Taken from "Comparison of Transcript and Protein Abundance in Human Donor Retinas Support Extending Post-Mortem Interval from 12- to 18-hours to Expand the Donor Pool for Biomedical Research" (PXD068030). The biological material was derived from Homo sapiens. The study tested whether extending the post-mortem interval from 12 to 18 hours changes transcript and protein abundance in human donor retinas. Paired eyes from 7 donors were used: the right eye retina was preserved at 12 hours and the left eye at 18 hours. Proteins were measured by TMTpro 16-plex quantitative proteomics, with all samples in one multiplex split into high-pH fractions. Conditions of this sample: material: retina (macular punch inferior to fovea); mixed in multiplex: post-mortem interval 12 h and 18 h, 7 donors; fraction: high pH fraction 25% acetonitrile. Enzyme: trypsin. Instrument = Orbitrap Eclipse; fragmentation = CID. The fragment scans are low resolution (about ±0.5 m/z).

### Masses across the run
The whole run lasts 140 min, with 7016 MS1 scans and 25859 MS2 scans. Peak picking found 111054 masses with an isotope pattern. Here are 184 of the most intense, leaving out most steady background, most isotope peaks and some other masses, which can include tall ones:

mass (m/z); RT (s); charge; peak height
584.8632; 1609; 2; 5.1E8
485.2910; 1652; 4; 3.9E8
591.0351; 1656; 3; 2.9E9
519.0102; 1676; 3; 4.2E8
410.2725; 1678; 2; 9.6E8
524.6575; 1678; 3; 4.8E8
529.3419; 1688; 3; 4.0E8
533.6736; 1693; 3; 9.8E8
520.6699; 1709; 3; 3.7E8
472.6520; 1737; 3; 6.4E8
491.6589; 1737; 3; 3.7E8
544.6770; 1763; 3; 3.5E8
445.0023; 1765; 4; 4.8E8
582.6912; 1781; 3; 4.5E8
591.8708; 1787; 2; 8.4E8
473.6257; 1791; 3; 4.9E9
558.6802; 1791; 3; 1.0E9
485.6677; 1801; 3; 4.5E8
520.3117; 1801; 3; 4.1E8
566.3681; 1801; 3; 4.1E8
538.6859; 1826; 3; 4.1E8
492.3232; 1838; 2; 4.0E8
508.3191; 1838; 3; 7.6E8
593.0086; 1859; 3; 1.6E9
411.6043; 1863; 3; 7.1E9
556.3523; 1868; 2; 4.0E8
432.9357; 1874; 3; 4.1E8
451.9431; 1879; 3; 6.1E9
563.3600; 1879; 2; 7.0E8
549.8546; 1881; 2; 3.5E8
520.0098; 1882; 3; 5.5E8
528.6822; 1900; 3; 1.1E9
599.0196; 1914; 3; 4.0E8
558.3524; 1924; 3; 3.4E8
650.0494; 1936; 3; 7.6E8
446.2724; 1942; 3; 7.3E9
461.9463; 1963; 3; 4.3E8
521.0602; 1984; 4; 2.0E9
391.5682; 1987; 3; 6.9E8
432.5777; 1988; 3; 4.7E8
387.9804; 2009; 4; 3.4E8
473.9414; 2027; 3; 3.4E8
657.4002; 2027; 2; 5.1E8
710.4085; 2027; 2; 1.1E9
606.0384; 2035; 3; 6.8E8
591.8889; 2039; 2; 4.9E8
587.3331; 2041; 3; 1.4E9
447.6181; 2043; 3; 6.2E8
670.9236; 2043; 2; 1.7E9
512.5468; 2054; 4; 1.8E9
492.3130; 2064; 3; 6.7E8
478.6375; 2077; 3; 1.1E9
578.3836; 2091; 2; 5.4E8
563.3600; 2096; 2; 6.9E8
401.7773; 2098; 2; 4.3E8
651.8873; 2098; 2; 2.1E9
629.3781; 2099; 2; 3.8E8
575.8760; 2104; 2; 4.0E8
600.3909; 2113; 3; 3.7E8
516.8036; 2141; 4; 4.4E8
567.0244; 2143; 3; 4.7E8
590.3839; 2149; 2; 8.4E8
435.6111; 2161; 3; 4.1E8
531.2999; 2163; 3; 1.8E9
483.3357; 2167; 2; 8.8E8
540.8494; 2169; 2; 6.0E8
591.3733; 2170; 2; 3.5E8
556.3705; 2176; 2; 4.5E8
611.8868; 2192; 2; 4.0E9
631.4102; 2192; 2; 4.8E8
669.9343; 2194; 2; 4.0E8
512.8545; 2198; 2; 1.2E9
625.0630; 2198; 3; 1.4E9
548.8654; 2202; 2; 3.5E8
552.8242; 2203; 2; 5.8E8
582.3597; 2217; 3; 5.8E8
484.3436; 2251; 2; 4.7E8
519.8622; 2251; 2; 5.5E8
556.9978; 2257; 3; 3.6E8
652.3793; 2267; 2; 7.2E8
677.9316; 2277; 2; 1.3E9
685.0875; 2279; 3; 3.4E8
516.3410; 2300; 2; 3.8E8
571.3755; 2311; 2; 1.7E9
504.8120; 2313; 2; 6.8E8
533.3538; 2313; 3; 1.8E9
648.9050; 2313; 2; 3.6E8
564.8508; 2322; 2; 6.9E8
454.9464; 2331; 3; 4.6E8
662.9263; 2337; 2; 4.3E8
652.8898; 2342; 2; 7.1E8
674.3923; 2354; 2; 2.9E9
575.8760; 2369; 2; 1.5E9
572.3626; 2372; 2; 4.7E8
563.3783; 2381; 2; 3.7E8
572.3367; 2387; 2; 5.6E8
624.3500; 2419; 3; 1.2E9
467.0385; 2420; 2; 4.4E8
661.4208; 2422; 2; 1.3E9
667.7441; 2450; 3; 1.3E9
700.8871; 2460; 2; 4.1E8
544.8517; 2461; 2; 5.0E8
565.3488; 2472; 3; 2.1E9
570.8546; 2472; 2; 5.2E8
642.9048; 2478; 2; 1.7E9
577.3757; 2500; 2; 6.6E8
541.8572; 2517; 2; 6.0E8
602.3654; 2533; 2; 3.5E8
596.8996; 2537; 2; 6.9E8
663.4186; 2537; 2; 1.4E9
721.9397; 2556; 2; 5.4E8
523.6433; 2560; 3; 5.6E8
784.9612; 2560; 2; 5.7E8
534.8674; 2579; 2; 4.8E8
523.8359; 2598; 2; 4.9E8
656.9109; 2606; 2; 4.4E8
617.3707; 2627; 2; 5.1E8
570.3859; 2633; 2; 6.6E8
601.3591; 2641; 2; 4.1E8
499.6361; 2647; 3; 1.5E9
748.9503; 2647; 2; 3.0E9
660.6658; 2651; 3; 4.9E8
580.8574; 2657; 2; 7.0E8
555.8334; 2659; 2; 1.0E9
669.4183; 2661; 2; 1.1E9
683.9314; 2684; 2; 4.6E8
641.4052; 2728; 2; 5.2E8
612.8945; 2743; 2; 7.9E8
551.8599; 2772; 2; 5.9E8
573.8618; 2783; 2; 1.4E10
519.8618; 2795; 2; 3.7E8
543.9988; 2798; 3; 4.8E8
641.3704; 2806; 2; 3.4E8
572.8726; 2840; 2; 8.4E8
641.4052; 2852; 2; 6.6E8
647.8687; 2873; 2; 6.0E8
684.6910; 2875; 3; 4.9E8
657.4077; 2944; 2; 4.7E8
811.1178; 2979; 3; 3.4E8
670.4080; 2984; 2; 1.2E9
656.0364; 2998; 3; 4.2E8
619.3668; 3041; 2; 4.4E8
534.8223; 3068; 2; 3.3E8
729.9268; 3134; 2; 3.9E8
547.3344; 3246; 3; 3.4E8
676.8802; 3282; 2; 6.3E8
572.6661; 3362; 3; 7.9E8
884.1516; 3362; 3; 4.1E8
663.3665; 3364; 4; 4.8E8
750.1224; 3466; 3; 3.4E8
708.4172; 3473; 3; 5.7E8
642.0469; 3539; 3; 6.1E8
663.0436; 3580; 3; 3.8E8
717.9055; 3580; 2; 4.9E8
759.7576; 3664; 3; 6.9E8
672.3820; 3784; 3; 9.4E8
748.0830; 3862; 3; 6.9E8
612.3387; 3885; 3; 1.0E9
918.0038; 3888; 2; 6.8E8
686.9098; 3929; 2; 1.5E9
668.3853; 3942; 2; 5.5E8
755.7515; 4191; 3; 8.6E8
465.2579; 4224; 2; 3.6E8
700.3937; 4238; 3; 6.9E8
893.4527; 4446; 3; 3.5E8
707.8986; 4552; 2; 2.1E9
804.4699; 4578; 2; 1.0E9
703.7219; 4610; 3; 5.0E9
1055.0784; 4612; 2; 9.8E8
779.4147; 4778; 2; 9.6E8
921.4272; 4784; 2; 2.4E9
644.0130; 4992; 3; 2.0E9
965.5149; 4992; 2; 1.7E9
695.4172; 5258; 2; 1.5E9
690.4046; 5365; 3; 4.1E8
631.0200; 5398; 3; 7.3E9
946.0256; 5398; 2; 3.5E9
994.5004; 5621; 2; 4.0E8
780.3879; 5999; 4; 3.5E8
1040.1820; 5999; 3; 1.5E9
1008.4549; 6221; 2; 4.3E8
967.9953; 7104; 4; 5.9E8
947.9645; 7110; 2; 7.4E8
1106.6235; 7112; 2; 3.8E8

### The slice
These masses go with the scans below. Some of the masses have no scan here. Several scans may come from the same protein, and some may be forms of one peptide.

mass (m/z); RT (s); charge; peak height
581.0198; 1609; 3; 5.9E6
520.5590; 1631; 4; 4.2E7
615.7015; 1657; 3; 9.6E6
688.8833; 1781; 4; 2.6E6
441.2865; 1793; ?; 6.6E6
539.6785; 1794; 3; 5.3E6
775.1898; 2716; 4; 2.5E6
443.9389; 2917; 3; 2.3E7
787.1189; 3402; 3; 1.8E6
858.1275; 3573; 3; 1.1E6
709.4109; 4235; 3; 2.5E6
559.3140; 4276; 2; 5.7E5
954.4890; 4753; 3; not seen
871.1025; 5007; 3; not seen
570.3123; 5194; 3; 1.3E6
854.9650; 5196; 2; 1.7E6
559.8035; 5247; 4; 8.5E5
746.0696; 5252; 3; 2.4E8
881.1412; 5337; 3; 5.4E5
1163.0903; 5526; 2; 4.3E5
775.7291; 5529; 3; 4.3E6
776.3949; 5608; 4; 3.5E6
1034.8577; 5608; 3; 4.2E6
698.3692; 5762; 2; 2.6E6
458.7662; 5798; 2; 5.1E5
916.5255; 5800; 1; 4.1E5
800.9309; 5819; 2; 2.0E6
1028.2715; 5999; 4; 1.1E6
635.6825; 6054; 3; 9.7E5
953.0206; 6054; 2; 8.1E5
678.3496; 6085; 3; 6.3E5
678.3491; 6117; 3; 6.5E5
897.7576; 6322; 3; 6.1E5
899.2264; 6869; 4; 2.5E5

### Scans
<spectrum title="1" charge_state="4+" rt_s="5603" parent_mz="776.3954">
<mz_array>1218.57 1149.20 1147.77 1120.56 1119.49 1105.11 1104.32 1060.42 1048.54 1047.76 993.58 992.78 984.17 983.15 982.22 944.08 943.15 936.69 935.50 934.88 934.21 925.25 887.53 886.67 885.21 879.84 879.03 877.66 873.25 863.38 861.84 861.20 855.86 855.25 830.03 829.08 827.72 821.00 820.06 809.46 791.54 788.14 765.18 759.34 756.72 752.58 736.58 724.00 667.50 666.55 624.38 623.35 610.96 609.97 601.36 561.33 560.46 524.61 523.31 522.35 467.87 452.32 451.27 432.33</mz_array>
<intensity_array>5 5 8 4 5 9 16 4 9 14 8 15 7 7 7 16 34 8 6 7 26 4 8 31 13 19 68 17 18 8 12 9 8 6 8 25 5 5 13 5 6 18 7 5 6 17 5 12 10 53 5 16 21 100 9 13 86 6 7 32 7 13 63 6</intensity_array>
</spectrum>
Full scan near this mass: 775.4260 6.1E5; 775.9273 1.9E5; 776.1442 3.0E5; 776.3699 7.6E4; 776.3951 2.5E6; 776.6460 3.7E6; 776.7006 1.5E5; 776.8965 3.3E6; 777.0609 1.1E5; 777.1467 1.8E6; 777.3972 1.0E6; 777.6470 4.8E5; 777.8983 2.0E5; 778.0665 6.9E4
Fragment annotation:
y1	451.27
y1 isotope	452.32
y2	522.35
y2 isotope	523.31
b9 2+	560.46
b10 2+	609.97
y3	623.35
y3 isotope	624.38
b11 2+	666.55
b12 2+	724.00
b13 2+	752.58
b14 2+	788.14
y5	809.46
y13-H2O 2+	820.06
y13 2+	829.08
b6	863.38
y14 2+	886.67
y15 2+	943.15
y16 2+	992.78
b18 2+	1047.76
b19 2+	1104.32
b9	1119.49
b10	1218.57
Candidate: [TMTpro]-AEGSDVANAVLDGADC[Carbamidomethyl]IMLSGETAK[TMTpro]
How sure: confident

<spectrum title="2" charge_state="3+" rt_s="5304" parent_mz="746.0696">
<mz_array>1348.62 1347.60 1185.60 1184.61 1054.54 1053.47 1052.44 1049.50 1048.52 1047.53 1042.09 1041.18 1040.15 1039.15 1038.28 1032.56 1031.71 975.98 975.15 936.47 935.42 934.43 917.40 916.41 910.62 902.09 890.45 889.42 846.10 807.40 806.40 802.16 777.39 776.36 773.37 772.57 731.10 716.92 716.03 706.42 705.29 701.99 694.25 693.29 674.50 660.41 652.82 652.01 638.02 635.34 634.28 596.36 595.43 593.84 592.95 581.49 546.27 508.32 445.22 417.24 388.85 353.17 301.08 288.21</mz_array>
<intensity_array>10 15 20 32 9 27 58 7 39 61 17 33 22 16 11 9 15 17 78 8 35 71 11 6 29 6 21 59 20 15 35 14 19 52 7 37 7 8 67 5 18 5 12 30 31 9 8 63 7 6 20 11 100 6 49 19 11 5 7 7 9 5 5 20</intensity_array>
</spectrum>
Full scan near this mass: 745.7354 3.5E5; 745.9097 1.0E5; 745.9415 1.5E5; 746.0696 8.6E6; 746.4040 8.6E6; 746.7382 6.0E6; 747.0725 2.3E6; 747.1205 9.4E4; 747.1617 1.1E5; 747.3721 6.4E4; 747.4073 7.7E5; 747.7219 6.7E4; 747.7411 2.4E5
Fragment annotation:
y2	288.21
b4 2+	353.17
b5 2+	388.85
y3	417.24
b6 2+	445.22
y4	546.27
y9 2+	592.95
b8 2+	595.43
b3	634.28
b3 isotope	635.34
b9 2+	652.01
y10 2+	674.50
y5	693.29
y5 isotope	694.25
b4	705.29
b4 isotope	706.42
b10 2+	716.03
y11 2+	731.10
b11 2+	772.57
b5	776.36
b5 isotope	777.39
y13 2+	802.16
y6	806.40
y6 isotope	807.40
b12 2+	846.10
b6	889.42
b6 isotope	890.45
b13 2+	910.62
y7-H2O	916.41
y7-NH3	917.40
y7	934.43
y7 isotope	935.42
b14 2+	975.15
b15 2+	1031.71
y8	1047.53
y8 isotope	1048.52
b7	1052.44
b7 isotope	1053.47
y9	1184.61
y9 isotope	1185.60
y10	1347.60
y10 isotope	1348.62
Candidate: [TMTpro]-EAEAAIYHLQLFEELR
How sure: confident

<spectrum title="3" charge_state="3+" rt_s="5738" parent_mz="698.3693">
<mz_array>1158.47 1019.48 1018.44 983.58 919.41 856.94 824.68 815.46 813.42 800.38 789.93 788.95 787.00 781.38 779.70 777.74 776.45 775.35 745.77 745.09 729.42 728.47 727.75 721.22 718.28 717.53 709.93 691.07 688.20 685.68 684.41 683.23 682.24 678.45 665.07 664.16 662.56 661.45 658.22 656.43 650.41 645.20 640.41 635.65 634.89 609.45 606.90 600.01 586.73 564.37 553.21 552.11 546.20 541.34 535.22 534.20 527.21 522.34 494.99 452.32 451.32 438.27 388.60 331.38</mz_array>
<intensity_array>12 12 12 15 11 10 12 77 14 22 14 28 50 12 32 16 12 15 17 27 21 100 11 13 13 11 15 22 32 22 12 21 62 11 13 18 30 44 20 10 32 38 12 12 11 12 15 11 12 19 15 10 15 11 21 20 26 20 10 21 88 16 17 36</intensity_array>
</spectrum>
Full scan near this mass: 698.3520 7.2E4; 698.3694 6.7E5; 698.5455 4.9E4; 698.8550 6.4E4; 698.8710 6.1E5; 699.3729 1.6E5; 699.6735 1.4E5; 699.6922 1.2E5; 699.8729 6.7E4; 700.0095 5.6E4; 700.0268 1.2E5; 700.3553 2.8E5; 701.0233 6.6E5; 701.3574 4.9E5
Fragment annotation: none made
Candidate: no confident match

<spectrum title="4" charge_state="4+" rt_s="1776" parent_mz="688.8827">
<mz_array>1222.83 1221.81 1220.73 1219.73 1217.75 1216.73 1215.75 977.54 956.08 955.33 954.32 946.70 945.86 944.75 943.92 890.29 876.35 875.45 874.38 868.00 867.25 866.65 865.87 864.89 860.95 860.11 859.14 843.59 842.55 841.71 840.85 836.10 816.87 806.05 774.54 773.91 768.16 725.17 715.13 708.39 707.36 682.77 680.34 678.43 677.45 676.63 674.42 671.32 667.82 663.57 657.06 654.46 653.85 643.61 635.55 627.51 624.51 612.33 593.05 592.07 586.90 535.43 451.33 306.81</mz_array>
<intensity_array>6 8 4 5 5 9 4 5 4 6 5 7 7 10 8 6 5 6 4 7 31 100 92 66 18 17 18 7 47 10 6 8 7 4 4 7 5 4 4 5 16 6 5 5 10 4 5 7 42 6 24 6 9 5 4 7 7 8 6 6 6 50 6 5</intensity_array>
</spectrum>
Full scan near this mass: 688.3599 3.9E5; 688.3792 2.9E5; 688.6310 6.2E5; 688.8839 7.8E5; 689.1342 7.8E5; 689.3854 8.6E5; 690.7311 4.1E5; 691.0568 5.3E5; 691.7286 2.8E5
Fragment annotation:
y1	451.33
b2 or y4 2+	535.43
b4	707.36
b4 isotope	708.39
b10 2+	842.55
Candidate: [TMTpro]-ETGDGK[TMTpro]ENEDGK[TMTpro]EK[TMTpro]
How sure: confident

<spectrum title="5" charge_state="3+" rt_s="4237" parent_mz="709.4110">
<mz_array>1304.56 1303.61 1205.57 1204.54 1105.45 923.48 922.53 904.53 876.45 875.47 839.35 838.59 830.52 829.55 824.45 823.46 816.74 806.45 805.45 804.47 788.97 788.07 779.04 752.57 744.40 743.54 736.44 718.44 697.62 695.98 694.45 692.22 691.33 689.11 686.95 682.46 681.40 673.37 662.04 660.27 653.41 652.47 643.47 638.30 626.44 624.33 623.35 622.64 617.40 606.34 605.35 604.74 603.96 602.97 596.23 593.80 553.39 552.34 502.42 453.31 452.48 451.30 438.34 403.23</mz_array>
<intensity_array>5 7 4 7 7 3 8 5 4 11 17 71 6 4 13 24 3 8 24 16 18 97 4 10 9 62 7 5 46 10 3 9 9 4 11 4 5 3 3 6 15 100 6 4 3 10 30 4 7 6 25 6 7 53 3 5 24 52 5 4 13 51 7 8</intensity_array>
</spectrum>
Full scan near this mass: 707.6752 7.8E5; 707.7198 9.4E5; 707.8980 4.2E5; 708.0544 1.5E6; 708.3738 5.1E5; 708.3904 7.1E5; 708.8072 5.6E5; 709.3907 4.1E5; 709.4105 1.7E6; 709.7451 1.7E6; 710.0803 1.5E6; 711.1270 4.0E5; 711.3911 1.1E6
Fragment annotation:
y1	451.30
y1 isotope	452.48
y2	552.34
b9-H2O 2+	593.80
b9 2+	602.97
y3-H2O	605.35
y3	623.35
y3 isotope	624.33
y9 2+	626.44
b10 2+	652.47
y10 2+	662.04
b4-H2O	673.37
b11-H2O 2+	686.95
b4	691.33
b11 2+	695.98
y4	736.44
b12-H2O 2+	743.54
b12 2+	752.57
b13 2+	788.07
b5	804.47
y5-H2O	805.45
y5	823.46
y5 isotope	824.45
b14-H2O 2+	829.55
b14 2+	838.59
b6	875.47
b6 isotope	876.45
y6-H2O	904.53
y6	922.53
y6 isotope	923.48
b8	1105.45
b9	1204.54
b9 isotope	1205.57
b10	1303.61
b10 isotope	1304.56
Candidate: [TMTpro]-GVETIAN[Deamidated]DVVSLATK[TMTpro]
How sure: probable

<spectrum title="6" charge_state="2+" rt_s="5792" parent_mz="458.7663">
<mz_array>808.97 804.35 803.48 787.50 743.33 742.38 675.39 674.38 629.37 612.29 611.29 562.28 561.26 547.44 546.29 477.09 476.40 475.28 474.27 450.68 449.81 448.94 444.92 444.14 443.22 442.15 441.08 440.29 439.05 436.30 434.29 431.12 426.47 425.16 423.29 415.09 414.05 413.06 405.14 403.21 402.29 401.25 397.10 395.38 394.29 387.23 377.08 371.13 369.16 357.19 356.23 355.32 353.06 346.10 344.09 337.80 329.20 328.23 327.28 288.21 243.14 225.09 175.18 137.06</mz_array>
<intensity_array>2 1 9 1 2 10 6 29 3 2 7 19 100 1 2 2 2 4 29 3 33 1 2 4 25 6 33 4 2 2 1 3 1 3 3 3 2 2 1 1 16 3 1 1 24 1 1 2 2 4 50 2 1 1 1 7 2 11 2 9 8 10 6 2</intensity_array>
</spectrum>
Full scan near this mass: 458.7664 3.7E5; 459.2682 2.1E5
Fragment annotation:
y1	175.18
b2-H2O	225.09
b2	243.14
y2	288.21
a3	328.23
y5 2+	337.80
b3	356.23
b3 isotope	357.19
y6 2+	394.29
b4-H2O	425.16
b4	443.22
b4 isotope	444.14
p-H2O 2+	449.81
y3	474.27
y3 isotope	475.28
y4	561.26
y4 isotope	562.28
b5-H2O	611.29
b5-H2O isotope	612.29
b5	629.37
y5	674.38
y5 isotope	675.39
b6	742.38
b6 isotope	743.33
Candidate: [Acetyl]-SLISWLR
How sure: confident

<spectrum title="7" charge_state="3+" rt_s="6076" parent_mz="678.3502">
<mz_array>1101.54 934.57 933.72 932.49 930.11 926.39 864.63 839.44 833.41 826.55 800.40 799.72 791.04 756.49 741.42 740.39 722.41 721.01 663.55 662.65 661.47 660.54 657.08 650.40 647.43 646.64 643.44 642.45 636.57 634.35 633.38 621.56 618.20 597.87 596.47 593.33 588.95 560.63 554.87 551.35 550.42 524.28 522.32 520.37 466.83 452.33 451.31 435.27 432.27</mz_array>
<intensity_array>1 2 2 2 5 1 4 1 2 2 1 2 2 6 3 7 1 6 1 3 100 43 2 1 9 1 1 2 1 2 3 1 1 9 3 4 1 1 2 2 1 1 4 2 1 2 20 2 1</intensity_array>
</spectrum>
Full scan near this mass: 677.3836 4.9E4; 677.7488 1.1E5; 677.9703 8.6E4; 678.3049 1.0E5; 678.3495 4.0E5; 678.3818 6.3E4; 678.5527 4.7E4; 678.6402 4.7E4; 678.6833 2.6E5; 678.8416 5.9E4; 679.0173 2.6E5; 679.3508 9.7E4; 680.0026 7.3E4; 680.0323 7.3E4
Fragment annotation:
y3	435.27
y4	522.32
y5	593.33
b8 2+	597.87
b9 2+	647.43
b10 2+	721.01
y6	740.39
y6 isotope	741.42
b11 2+	756.49
b5	833.41
b13-H2O 2+	864.63
b14 2+	930.11
Candidate: [TMTpro]-GVEQDVDM[Oxidation]VFASFIR
How sure: probable

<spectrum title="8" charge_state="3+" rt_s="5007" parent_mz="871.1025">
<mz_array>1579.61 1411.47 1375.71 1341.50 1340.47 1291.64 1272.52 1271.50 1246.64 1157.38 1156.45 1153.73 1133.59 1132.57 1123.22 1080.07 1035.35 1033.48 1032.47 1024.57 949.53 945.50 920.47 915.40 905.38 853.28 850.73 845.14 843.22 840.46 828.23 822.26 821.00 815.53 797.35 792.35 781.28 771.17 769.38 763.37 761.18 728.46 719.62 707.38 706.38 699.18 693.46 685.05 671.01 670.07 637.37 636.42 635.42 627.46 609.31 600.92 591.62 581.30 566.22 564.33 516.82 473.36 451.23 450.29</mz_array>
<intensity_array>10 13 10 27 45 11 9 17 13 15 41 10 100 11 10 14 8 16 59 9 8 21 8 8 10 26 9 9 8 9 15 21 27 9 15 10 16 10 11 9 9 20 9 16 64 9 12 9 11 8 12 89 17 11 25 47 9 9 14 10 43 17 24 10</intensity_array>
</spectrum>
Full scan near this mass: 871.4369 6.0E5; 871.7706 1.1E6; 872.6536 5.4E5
Fragment annotation:
a2	451.23
b9 2+	516.82
b11 2+	600.92
b4	635.42
b12 2+	636.42
b13 2+	685.05
b5	706.38
b5 isotope	707.38
b14 2+	728.46
y8	771.17
y9	828.23
y10	915.40
b8	945.50
b20 2+	949.53
b9	1032.47
b9 isotope	1033.48
b23 2+	1080.07
b24 2+	1153.73
y13	1156.45
y13 isotope	1157.38
b12	1271.50
b12 isotope	1272.52
y15	1340.47
y15 isotope	1341.50
y16	1411.47
y18	1579.61
Candidate: [TMTpro]-SSGVAPAASPAAPSPGSSGGGGFFSSL
How sure: probable

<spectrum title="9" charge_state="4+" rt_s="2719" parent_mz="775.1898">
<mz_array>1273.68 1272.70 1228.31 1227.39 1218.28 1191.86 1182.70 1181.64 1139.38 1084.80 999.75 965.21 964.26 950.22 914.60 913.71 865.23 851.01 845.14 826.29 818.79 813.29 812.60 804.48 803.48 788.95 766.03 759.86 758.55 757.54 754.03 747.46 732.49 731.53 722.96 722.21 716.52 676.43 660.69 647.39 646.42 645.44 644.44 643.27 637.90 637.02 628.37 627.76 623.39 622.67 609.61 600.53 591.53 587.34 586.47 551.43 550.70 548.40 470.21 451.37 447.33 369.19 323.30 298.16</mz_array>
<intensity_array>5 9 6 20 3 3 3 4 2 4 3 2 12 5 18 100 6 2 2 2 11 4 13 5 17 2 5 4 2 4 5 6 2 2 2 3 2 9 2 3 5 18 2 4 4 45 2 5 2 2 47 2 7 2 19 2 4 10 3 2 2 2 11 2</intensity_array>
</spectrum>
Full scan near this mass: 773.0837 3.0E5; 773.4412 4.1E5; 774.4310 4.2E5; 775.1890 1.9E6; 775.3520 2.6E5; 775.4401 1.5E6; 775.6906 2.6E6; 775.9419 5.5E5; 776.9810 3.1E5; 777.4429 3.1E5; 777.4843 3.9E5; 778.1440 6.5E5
Fragment annotation:
y3 2+	323.30
b2	447.33
y1	451.37
y2	548.40
b10 2+	586.47
y9 2+	600.53
y12 3+	609.61
b11 2+	637.02
y3	645.44
y3 isotope	646.42
b12-H2O 2+	676.43
y4	716.52
b6	803.48
b6 isotope	804.48
y11 2+	865.23
y12 2+	913.71
b14 2+	950.22
y13 2+	964.26
y14 2+	999.75
y9-H2O	1181.64
y9-H2O isotope	1182.70
b19 2+	1191.86
b20 2+	1227.39
b11	1272.70
b11 isotope	1273.68
Candidate: [TMTpro]-AAPSTAPAEATPPK[TMTpro]PGEAEAPPK[TMTpro]
How sure: confident

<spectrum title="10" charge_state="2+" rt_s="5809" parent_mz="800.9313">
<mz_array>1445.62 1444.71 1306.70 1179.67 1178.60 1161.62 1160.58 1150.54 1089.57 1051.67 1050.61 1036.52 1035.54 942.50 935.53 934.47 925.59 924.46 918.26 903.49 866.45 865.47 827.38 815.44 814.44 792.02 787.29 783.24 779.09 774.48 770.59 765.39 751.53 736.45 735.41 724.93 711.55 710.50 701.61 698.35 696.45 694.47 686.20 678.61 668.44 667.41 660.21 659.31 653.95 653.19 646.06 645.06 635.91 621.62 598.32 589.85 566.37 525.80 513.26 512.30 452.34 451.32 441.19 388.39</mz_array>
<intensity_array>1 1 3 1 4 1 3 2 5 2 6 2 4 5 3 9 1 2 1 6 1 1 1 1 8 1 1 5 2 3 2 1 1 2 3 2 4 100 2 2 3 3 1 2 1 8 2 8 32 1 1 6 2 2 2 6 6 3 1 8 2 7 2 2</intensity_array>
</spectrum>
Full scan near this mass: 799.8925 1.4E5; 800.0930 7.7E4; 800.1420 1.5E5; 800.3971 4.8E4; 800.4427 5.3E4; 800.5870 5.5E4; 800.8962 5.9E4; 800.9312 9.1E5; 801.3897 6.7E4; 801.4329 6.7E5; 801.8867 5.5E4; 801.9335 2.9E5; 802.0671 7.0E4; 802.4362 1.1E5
Fragment annotation:
b4	774.48
b5	903.49
b6	1050.61
b6 isotope	1051.67
b7-H2O	1160.58
b7	1178.60
b7 isotope	1179.67
b8	1306.70
Candidate: [TMTpro]-LNLEEFQQLY
How sure: probable

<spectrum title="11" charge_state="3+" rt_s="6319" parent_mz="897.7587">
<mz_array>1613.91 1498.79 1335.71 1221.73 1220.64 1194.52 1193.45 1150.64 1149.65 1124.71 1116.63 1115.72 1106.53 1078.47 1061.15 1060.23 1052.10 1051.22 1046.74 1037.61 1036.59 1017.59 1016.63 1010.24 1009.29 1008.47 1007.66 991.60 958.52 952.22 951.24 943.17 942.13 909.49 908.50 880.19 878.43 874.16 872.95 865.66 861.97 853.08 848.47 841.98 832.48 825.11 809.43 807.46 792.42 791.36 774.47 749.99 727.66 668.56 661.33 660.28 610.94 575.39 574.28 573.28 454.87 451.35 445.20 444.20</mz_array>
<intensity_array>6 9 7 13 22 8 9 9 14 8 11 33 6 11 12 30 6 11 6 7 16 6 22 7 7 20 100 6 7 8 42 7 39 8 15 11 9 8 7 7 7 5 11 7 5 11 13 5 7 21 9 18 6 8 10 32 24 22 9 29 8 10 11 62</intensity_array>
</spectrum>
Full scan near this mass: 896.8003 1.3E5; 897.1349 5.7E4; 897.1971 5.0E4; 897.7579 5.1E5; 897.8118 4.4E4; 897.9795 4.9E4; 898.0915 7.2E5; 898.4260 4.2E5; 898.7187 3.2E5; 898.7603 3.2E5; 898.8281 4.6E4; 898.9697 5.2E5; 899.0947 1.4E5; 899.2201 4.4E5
Fragment annotation:
y4	444.20
y4 isotope	445.20
b5 2+	454.87
y5	573.28
y5 isotope	574.28
b7 2+	575.39
b8 2+	610.94
y6	660.28
y6 isotope	661.33
b9 2+	668.56
b10 2+	749.99
y7	791.36
y7 isotope	792.42
b11 2+	807.46
b4	809.43
b5	908.50
b5 isotope	909.49
y16 2+	942.13
b13 2+	951.24
b14-H2O 2+	1007.66
b14 2+	1016.63
b6	1036.59
b6 isotope	1037.61
b15-H2O 2+	1051.22
b15 2+	1060.23
y9	1078.47
b16-H2O 2+	1115.72
b16 2+	1124.71
b7	1149.65
b7 isotope	1150.64
y10	1193.45
y10 isotope	1194.52
b8	1220.64
b8 isotope	1221.73
b9	1335.71
b10	1498.79
b11	1613.91
Candidate: [TMTpro]-IDEFVQLADYDWTMSEPDGR
How sure: confident

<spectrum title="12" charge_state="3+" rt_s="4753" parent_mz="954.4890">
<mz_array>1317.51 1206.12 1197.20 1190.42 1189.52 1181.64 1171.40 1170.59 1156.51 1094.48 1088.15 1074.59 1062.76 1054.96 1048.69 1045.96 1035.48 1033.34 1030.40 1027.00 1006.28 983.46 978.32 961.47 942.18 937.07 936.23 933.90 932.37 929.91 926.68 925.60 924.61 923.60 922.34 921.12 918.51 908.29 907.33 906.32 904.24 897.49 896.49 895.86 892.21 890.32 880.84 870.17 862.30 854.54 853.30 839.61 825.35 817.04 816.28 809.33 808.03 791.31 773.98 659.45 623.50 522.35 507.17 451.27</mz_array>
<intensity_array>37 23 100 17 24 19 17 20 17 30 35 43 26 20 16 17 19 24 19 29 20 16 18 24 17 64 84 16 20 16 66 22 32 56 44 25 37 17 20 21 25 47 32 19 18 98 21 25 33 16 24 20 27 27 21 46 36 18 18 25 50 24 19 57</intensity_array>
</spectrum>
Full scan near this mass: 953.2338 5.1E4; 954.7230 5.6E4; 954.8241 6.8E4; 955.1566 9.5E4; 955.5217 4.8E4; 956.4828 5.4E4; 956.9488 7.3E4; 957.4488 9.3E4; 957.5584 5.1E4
Relative to scan 1, the neutral mass is about 241.11 Da lighter. Shared peaks include that scan's y1, y2, y3 and y5. Moved by the same mass, divided by the ion's charge: scan 1's b19 2+ to 983.46 (b16 2+ here).
Fragment annotation:
y1	451.27
b2	507.17
y2	522.35
y3	623.50
b11 2+ or b4-H2O	659.45
b5	791.31
y5	809.33
b14 2+	853.30
b6	862.30
y6	896.49
b15 2+	926.68
b7	961.47
b16 2+	983.46
b17 2+ or y17-H2O 2+	1027.00
b8	1074.59
y8	1156.51
b20 2+	1170.59
b9	1189.52
b9 isotope	1190.42
b21-H2O 2+	1197.20
b21 2+	1206.12
b11	1317.51
Candidate: [TMTpro]-SDVANAVLDGADC[Carbamidomethyl]IM[Oxidation]LSGETAK[TMTpro]
How sure: confident

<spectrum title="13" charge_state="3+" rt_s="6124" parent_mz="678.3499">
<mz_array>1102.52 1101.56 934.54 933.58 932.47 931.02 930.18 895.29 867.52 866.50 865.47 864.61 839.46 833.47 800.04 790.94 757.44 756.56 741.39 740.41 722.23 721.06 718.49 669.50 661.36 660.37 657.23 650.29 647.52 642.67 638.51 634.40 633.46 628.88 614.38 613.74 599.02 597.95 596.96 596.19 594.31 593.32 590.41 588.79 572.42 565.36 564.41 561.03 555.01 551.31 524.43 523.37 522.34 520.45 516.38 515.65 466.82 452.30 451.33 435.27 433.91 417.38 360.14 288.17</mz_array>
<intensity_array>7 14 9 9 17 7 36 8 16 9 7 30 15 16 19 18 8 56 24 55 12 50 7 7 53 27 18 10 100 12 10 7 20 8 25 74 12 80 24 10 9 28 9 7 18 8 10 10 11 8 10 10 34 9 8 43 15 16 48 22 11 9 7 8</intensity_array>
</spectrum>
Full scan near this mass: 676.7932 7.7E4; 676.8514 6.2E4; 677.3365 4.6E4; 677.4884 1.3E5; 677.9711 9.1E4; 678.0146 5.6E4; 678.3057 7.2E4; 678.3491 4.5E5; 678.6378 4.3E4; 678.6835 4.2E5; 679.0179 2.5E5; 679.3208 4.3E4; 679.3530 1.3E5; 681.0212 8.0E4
Same precursor as scan 7. Recurring here: that scan's b9 2+, b10 2+, b11 2+, b14 2+, y3, y4, y5 and y6.
Fragment annotation:
y2	288.17
y3	435.27
y4	522.34
y4 isotope	523.37
b7 2+	524.43
y9 2+	551.31
b3-H2O	572.42
b8-H2O 2+	588.79
b3	590.41
y5	593.32
y5 isotope	594.31
b8 2+	597.95
b9-H2O 2+	638.51
b9 2+	647.52
b4	718.49
b10 2+	721.06
y6	740.41
y6 isotope	741.39
b11 2+	756.56
b12-H2O 2+	790.94
b12 2+	800.04
b5	833.47
y7	839.46
b13-H2O 2+	864.61
b14 2+	930.18
b6	932.47
b6 isotope	933.58
y9	1101.56
y9 isotope	1102.52
Candidate: [TMTpro]-GVEQDVDM[Oxidation]VFASFIR
How sure: confident

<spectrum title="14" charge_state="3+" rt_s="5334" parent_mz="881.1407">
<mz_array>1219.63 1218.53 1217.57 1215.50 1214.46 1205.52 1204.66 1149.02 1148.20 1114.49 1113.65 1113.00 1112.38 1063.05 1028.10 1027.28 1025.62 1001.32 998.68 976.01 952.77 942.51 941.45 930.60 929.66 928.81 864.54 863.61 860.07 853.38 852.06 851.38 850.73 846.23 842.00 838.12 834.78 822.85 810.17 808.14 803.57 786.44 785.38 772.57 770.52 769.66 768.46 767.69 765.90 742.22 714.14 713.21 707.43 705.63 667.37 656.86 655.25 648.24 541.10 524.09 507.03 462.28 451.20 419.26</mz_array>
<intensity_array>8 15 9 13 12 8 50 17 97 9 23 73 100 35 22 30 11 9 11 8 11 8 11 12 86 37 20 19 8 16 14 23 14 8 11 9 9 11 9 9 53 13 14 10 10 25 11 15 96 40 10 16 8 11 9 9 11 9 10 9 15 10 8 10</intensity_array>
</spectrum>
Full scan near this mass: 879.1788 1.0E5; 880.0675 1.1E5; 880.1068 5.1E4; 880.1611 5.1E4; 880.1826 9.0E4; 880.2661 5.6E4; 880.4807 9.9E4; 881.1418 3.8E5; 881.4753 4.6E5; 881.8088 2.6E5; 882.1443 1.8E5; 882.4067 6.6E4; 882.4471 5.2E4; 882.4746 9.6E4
Fragment annotation:
y4	419.26
b4	707.43
b11 2+	713.21
b12 2+	769.66
y8	785.38
y16 2+ or b13 2+	851.38
b14 2+	928.81
y9 or b6	941.45
b16 2+	1027.28
b17 2+	1063.05
b18 2+	1112.38
b20 2+	1204.66
b9	1214.46
y11	1217.57
Candidate: [TMTpro]-TATESFASDPILYRPVAVALDT
How sure: likely

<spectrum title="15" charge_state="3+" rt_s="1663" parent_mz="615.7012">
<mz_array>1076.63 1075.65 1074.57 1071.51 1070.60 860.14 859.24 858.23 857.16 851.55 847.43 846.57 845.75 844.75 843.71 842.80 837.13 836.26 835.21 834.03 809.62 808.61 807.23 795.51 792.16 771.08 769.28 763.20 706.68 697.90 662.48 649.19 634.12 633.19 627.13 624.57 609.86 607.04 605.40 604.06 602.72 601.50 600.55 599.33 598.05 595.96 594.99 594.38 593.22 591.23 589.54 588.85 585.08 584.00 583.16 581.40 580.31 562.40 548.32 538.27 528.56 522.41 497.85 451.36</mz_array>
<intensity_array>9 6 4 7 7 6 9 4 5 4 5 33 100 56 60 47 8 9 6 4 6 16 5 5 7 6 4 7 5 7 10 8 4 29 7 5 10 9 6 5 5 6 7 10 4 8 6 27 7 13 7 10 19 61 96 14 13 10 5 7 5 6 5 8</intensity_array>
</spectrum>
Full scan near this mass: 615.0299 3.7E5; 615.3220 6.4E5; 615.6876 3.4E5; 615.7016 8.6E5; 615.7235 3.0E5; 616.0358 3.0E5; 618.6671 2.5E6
Fragment annotation:
y1	451.36
y2	522.41
b4 2+	562.40
p-H2O 3+	609.86
b6 2+	662.48
b7 2+	697.90
y5	851.55
Candidate: [TMTpro]-K[TMTpro]QEEEAAK[TMTpro]
How sure: possible

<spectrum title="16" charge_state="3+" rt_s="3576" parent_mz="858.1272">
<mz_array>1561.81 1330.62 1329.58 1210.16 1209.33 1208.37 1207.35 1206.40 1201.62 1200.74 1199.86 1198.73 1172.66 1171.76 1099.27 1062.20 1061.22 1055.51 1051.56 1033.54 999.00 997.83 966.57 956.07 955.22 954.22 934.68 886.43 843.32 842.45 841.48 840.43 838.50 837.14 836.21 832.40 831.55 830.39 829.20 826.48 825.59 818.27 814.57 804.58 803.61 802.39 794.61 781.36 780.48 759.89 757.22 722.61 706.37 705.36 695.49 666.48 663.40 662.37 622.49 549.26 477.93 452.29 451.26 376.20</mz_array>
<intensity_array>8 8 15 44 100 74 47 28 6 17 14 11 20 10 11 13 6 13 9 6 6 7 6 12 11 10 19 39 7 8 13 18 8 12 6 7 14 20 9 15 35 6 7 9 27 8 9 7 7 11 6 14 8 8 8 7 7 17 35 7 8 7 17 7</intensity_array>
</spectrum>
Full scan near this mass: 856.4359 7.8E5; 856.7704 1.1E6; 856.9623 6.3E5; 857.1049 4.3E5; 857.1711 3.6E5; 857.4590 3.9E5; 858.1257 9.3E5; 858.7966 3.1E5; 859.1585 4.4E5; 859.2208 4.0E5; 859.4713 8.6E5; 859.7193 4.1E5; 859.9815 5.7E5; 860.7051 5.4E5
Fragment annotation:
b1	376.20
y1	451.26
y1 isotope	452.29
b9 2+	622.49
y3	666.48
b4	705.36
b11 2+	722.61
y4	780.48
y11-H2O 2+	840.43
y13 2+	934.68
b14 2+	954.22
y5	966.57
b15 2+	997.83
y16 2+	1099.27
y8	1329.58
y8 isotope	1330.62
Candidate: [TMTpro]-AVTELGRPDAEYWNSQK[TMTpro]
How sure: confident

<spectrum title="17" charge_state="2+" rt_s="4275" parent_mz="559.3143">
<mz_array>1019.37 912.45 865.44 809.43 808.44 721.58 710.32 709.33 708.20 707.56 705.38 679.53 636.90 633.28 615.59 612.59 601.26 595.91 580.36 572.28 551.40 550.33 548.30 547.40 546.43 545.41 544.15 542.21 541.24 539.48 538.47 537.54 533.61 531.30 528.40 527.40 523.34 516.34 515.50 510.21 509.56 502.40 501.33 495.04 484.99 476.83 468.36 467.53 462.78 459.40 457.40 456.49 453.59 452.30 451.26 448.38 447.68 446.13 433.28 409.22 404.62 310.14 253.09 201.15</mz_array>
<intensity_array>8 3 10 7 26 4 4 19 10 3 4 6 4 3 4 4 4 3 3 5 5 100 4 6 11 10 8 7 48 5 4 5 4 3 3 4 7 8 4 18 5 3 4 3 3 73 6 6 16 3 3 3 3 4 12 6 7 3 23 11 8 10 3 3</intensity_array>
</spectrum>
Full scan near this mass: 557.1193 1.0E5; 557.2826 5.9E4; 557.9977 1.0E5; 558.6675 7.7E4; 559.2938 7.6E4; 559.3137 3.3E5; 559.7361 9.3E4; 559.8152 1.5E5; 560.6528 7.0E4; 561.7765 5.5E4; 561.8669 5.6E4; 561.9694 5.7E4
Fragment annotation:
y2	253.09
y3	310.14
y4	409.22
b3	546.43
p-H2O 2+	550.33
y5	572.28
b4	709.33
b4 isotope	710.32
b5	808.44
b5 isotope	809.43
b6	865.44
Candidate: [TMTpro]-AAVYVGSF
How sure: confident

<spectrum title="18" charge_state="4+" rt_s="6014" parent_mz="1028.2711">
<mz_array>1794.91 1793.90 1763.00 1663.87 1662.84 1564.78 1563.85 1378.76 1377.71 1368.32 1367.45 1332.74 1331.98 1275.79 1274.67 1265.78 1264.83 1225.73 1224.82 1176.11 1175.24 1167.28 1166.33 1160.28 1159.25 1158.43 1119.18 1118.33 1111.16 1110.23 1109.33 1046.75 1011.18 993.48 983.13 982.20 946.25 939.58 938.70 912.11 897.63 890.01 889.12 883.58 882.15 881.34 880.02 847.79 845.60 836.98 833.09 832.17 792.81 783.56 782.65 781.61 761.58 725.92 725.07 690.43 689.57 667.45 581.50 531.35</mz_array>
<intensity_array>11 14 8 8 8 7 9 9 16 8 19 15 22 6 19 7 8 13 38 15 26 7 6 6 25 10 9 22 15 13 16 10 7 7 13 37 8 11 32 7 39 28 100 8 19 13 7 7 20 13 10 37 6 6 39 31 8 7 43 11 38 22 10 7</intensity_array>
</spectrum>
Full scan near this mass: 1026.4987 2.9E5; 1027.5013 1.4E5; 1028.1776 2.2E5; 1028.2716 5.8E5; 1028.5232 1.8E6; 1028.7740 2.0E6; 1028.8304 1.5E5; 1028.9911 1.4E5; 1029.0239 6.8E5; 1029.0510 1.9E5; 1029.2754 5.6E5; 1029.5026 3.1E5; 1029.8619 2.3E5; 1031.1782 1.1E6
Fragment annotation:
b2	531.35
y6 2+	581.50
y8 2+	667.45
b9 2+	689.57
y9 2+	725.07
b4	761.58
y10 2+	781.61
b10 2+	782.65
b11 2+	832.17
y11 2+	845.60
y12 2+	889.12
y20 3+	912.11
y13 2+	938.70
b13 2+	946.25
y14 2+	982.20
b16-H2O 2+	1109.33
b16 2+	1118.33
y17 2+	1175.24
y18 2+	1224.82
b8	1264.83
b8 isotope	1265.78
b20 2+	1331.98
y20 2+	1367.45
b9	1377.71
b9 isotope	1378.76
b10	1563.85
b10 isotope	1564.78
b11	1662.84
b11 isotope	1663.87
Candidate: [TMTpro]-LITETNC[Carbamidomethyl]QLWVVEEQSVSQIDGDFEDYK[TMTpro]R
How sure: confident

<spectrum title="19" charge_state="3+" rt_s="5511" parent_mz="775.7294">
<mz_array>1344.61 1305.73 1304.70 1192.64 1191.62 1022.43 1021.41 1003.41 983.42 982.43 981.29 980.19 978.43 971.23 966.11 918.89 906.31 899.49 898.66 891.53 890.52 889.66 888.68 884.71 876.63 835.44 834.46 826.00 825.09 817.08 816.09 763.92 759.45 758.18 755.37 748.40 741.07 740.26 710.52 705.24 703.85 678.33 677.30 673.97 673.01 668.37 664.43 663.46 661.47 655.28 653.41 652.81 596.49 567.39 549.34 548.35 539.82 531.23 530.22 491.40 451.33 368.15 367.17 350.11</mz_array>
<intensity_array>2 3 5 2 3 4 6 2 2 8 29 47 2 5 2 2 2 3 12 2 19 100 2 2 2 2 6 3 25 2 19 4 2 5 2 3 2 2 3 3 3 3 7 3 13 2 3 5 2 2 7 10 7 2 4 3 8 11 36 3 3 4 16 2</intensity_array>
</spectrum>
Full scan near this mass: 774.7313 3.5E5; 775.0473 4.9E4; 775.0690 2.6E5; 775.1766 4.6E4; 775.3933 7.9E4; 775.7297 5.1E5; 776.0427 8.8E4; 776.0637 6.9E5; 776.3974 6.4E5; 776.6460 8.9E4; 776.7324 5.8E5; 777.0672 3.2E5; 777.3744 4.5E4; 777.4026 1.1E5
Fragment annotation:
y3	367.17
y3 isotope	368.15
y4	530.22
y4 isotope	531.23
a3	548.35
b8 2+	596.49
b9 2+	652.81
y11 2+	673.01
y5	677.30
y5 isotope	678.33
b10 2+	710.52
b12-H2O 2+	816.09
b12 2+	825.09
b5	834.46
b5 isotope	835.44
b13-H2O 2+	889.66
b13 2+	898.66
b14 2+	980.19
y8-H2O	1003.41
y8	1021.41
y8 isotope	1022.43
b8	1191.62
b8 isotope	1192.64
b9	1304.70
b9 isotope	1305.73
y11	1344.61
Candidate: [TMTpro]-LGTEEFPLIDQTFYPNH
How sure: confident

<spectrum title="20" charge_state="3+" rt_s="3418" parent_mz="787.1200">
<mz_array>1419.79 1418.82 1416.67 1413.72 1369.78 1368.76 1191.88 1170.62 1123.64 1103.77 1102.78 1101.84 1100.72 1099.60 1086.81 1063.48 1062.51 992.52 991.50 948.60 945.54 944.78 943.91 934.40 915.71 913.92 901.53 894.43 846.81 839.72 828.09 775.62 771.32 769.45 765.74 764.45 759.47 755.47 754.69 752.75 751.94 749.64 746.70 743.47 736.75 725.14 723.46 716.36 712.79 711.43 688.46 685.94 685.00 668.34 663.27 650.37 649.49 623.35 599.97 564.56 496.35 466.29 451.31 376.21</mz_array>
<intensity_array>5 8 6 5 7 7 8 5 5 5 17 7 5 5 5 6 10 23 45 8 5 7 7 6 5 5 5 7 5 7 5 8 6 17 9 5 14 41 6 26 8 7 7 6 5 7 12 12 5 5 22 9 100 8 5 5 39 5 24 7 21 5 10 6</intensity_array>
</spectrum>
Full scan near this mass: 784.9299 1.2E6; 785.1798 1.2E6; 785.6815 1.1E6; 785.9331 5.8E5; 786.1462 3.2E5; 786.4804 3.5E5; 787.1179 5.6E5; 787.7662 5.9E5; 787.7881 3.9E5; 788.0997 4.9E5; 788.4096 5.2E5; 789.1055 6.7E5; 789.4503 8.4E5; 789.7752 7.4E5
Fragment annotation:
a1	376.21
y9 2+	496.35
b10 2+	599.97
b11 2+	649.49
y6	668.34
b12 2+	685.00
y8	894.43
y9	991.50
y9 isotope	992.52
y10	1062.51
y10 isotope	1063.48
b12	1368.76
b12 isotope	1369.78
Candidate: [TMTpro]-VRPGSALAAAVAPPEPAEPVR
How sure: likely

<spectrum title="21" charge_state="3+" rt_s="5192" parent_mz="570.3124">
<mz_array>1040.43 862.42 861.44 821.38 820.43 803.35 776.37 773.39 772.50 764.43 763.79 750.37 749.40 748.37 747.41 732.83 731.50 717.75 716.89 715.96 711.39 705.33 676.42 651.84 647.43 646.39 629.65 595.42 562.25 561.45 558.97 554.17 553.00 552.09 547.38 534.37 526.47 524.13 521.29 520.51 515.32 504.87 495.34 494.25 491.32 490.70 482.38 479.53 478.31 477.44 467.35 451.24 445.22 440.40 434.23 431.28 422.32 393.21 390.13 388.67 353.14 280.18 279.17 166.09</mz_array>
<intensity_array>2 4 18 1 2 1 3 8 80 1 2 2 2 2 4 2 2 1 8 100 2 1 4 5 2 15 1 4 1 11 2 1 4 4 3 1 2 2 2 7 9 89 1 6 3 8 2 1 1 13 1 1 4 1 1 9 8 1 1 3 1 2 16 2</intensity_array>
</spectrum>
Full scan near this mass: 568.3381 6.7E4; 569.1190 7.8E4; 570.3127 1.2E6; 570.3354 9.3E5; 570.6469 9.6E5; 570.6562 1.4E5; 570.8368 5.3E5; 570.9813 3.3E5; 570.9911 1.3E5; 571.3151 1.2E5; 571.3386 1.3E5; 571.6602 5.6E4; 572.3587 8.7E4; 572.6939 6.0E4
Compared with scan 2, this peptide measures about 527.27 Da lighter. Shared peaks include that scan's b5, b6 2+, b8 2+, b9 2+, b10 2+ and b11 2+. Shifted by that mass: scan 2's y5 to 166.09 (y1 here), y6 to 279.17 (y2 here), y10 to 820.43 (y6 here).
Fragment annotation:
y1	166.09
y2	279.17
b6 2+	445.22
a2	477.44
b8 2+	595.42
b9 2+	651.84
b10 2+	715.96
b11 2+	772.50
b5	776.37
y6	820.43
y6 isotope	821.38
a6	861.44
Candidate: [TMTpro]-EAEAAIYHLQLF
How sure: confident

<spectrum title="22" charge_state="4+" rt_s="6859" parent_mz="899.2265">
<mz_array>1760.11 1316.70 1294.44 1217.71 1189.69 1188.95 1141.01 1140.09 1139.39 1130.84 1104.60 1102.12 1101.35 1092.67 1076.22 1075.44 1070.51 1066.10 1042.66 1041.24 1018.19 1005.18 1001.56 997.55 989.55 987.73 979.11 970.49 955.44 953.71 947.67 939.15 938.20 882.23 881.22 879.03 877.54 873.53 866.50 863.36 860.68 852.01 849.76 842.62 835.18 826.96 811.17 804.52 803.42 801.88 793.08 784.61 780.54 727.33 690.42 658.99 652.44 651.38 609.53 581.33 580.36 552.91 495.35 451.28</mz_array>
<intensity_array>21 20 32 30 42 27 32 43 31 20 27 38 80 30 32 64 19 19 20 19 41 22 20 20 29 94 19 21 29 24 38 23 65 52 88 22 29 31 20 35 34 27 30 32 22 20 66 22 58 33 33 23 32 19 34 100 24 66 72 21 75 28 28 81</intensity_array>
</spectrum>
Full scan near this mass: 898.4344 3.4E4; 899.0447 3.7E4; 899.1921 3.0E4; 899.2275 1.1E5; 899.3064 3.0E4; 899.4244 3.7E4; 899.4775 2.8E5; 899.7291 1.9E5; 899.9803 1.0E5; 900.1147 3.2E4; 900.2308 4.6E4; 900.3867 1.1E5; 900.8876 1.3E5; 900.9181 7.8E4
Fragment annotation:
y1	451.28
b6 2+ or y6-H2O 2+	495.35
b7 2+	552.91
y2	580.36
y2 isotope	581.33
y3	651.38
y3 isotope	652.44
b4	690.42
y4	780.54
b5	803.42
b5 isotope	804.52
y12 2+	811.17
y13 2+	860.68
y5-NH3	877.54
b14 2+	938.20
y15 2+	953.71
b15 2+	987.73
b6	989.55
y16 2+	1018.19
y17 2+	1075.44
b17 2+	1101.35
b7	1104.60
y18 2+	1139.39
y19 2+	1188.95
b8	1217.71
b21 2+	1294.44
b9	1316.70
Candidate: [TMTpro]-GNTLLWDIVQDEDAVNLSEGLINEAEK[TMTpro]
How sure: confident

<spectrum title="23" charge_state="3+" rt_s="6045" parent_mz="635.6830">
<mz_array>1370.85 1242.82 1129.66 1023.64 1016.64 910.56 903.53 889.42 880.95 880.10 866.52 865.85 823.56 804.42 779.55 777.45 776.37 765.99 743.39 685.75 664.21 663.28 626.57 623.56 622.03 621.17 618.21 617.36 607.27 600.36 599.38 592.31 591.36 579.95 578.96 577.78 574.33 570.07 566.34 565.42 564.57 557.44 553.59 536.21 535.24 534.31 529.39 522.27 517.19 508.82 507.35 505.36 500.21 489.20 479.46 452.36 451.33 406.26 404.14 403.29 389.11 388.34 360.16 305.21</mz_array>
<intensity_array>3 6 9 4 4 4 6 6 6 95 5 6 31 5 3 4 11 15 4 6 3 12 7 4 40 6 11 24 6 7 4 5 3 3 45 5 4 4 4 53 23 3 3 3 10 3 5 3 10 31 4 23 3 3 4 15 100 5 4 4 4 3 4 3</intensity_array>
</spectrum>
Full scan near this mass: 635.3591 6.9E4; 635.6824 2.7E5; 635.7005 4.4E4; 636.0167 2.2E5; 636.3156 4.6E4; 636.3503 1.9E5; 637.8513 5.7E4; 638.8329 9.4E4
Fragment annotation:
b2	507.35
b7 2+	508.82
y4-H2O	517.19
y4	535.24
y4 isotope	536.21
b8 2+	565.42
b9 2+	622.03
y5	663.28
y5 isotope	664.21
b11 2+	765.99
y6	776.37
y6 isotope	777.45
b5	804.42
b12 2+	823.56
b13 2+	880.10
y7	889.42
b6	903.53
b7	1016.64
b8	1129.66
b9	1242.82
b10	1370.85
Candidate: [TMTpro]-SDPSIVLLLQC[Carbamidomethyl]DIQ
How sure: probable

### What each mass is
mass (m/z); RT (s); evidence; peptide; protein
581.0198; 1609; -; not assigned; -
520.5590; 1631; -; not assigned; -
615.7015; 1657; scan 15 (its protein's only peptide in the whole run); [TMTpro]-K[TMTpro]QEEEAAK[TMTpro] (only a guess); GIGYF2, if the peptide is right (rests on one peptide)
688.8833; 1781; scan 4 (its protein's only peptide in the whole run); [TMTpro]-ETGDGK[TMTpro]ENEDGK[TMTpro]EK[TMTpro]; HMGN5 (rests on one peptide)
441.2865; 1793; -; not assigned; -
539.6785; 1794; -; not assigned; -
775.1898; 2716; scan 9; [TMTpro]-AAPSTAPAEATPPK[TMTpro]PGEAEAPPK[TMTpro]; BAG3
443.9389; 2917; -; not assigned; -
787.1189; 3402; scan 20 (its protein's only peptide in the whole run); [TMTpro]-VRPGSALAAAVAPPEPAEPVR (uncertain); GPRIN1, if the peptide is right (rests on one peptide)
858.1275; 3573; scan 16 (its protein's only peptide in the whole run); [TMTpro]-AVTELGRPDAEYWNSQK[TMTpro]; HLA-DRB1 (or a close relative) (rests on one peptide)
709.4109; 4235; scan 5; [TMTpro]-GVETIAN[Deamidated]DVVSLATK[TMTpro]; DLAT
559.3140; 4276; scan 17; [TMTpro]-AAVYVGSF; CPSF7
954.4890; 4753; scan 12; [TMTpro]-SDVANAVLDGADC[Carbamidomethyl]IM[Oxidation]LSGETAK[TMTpro]; PKM (or a close relative)
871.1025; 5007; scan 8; [TMTpro]-SSGVAPAASPAAPSPGSSGGGGFFSSL; SYN1
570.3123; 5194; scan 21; [TMTpro]-EAEAAIYHLQLF; PKM
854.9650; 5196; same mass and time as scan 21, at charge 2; [TMTpro]-EAEAAIYHLQLF; PKM
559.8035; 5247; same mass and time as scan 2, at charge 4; [TMTpro]-EAEAAIYHLQLFEELR; PKM
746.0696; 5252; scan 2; [TMTpro]-EAEAAIYHLQLFEELR; PKM
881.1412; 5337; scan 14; [TMTpro]-TATESFASDPILYRPVAVALDT (uncertain); PKM, if the peptide is right
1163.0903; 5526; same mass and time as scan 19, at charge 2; [TMTpro]-LGTEEFPLIDQTFYPNH; SYN1
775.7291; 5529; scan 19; [TMTpro]-LGTEEFPLIDQTFYPNH; SYN1
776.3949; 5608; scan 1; [TMTpro]-AEGSDVANAVLDGADC[Carbamidomethyl]IMLSGETAK[TMTpro]; PKM
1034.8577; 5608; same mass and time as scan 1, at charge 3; [TMTpro]-AEGSDVANAVLDGADC[Carbamidomethyl]IMLSGETAK[TMTpro]; PKM
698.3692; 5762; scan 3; not assigned; -
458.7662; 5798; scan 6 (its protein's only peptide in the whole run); [Acetyl]-SLISWLR; RD3 (rests on one peptide)
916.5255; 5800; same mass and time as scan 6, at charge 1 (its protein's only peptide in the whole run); [Acetyl]-SLISWLR; RD3 (rests on one peptide)
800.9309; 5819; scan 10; [TMTpro]-LNLEEFQQLY; VSNL1 (or a close relative)
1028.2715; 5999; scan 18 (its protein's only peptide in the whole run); [TMTpro]-LITETNC[Carbamidomethyl]QLWVVEEQSVSQIDGDFEDYK[TMTpro]R; ABCF1 (rests on one peptide)
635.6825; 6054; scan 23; [TMTpro]-SDPSIVLLLQC[Carbamidomethyl]DIQ; VSNL1
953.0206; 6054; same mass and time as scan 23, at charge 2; [TMTpro]-SDPSIVLLLQC[Carbamidomethyl]DIQ; VSNL1
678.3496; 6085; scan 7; [TMTpro]-GVEQDVDM[Oxidation]VFASFIR; PKM
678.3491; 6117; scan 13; [TMTpro]-GVEQDVDM[Oxidation]VFASFIR; PKM
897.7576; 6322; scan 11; [TMTpro]-IDEFVQLADYDWTMSEPDGR; EXOC6
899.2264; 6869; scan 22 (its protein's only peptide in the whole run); [TMTpro]-GNTLLWDIVQDEDAVNLSEGLINEAEK[TMTpro]; USP34 (rests on one peptide)

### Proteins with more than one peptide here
- Scans 1, 2, 7, 12, 13 and 21: 5 peptides of Pyruvate kinase PKM (PKM, P14618). These scans cover residues 232-246, 343-367 and 384-399 of its 531 residues. 1 of the peptides could also come from a close relative. Scan 14 may belong here too.
- Scans 8 and 19: 2 peptides of Synapsin-1 (SYN1, P17600). These scans cover residues 54-80 and 239-255 of its 705 residues.
- Scans 10 and 23: 2 peptides of Visinin-like protein 1 (VSNL1, P62760). These scans cover residues 43-52 and 177-190 of its 191 residues. 1 of the peptides could also come from a close relative.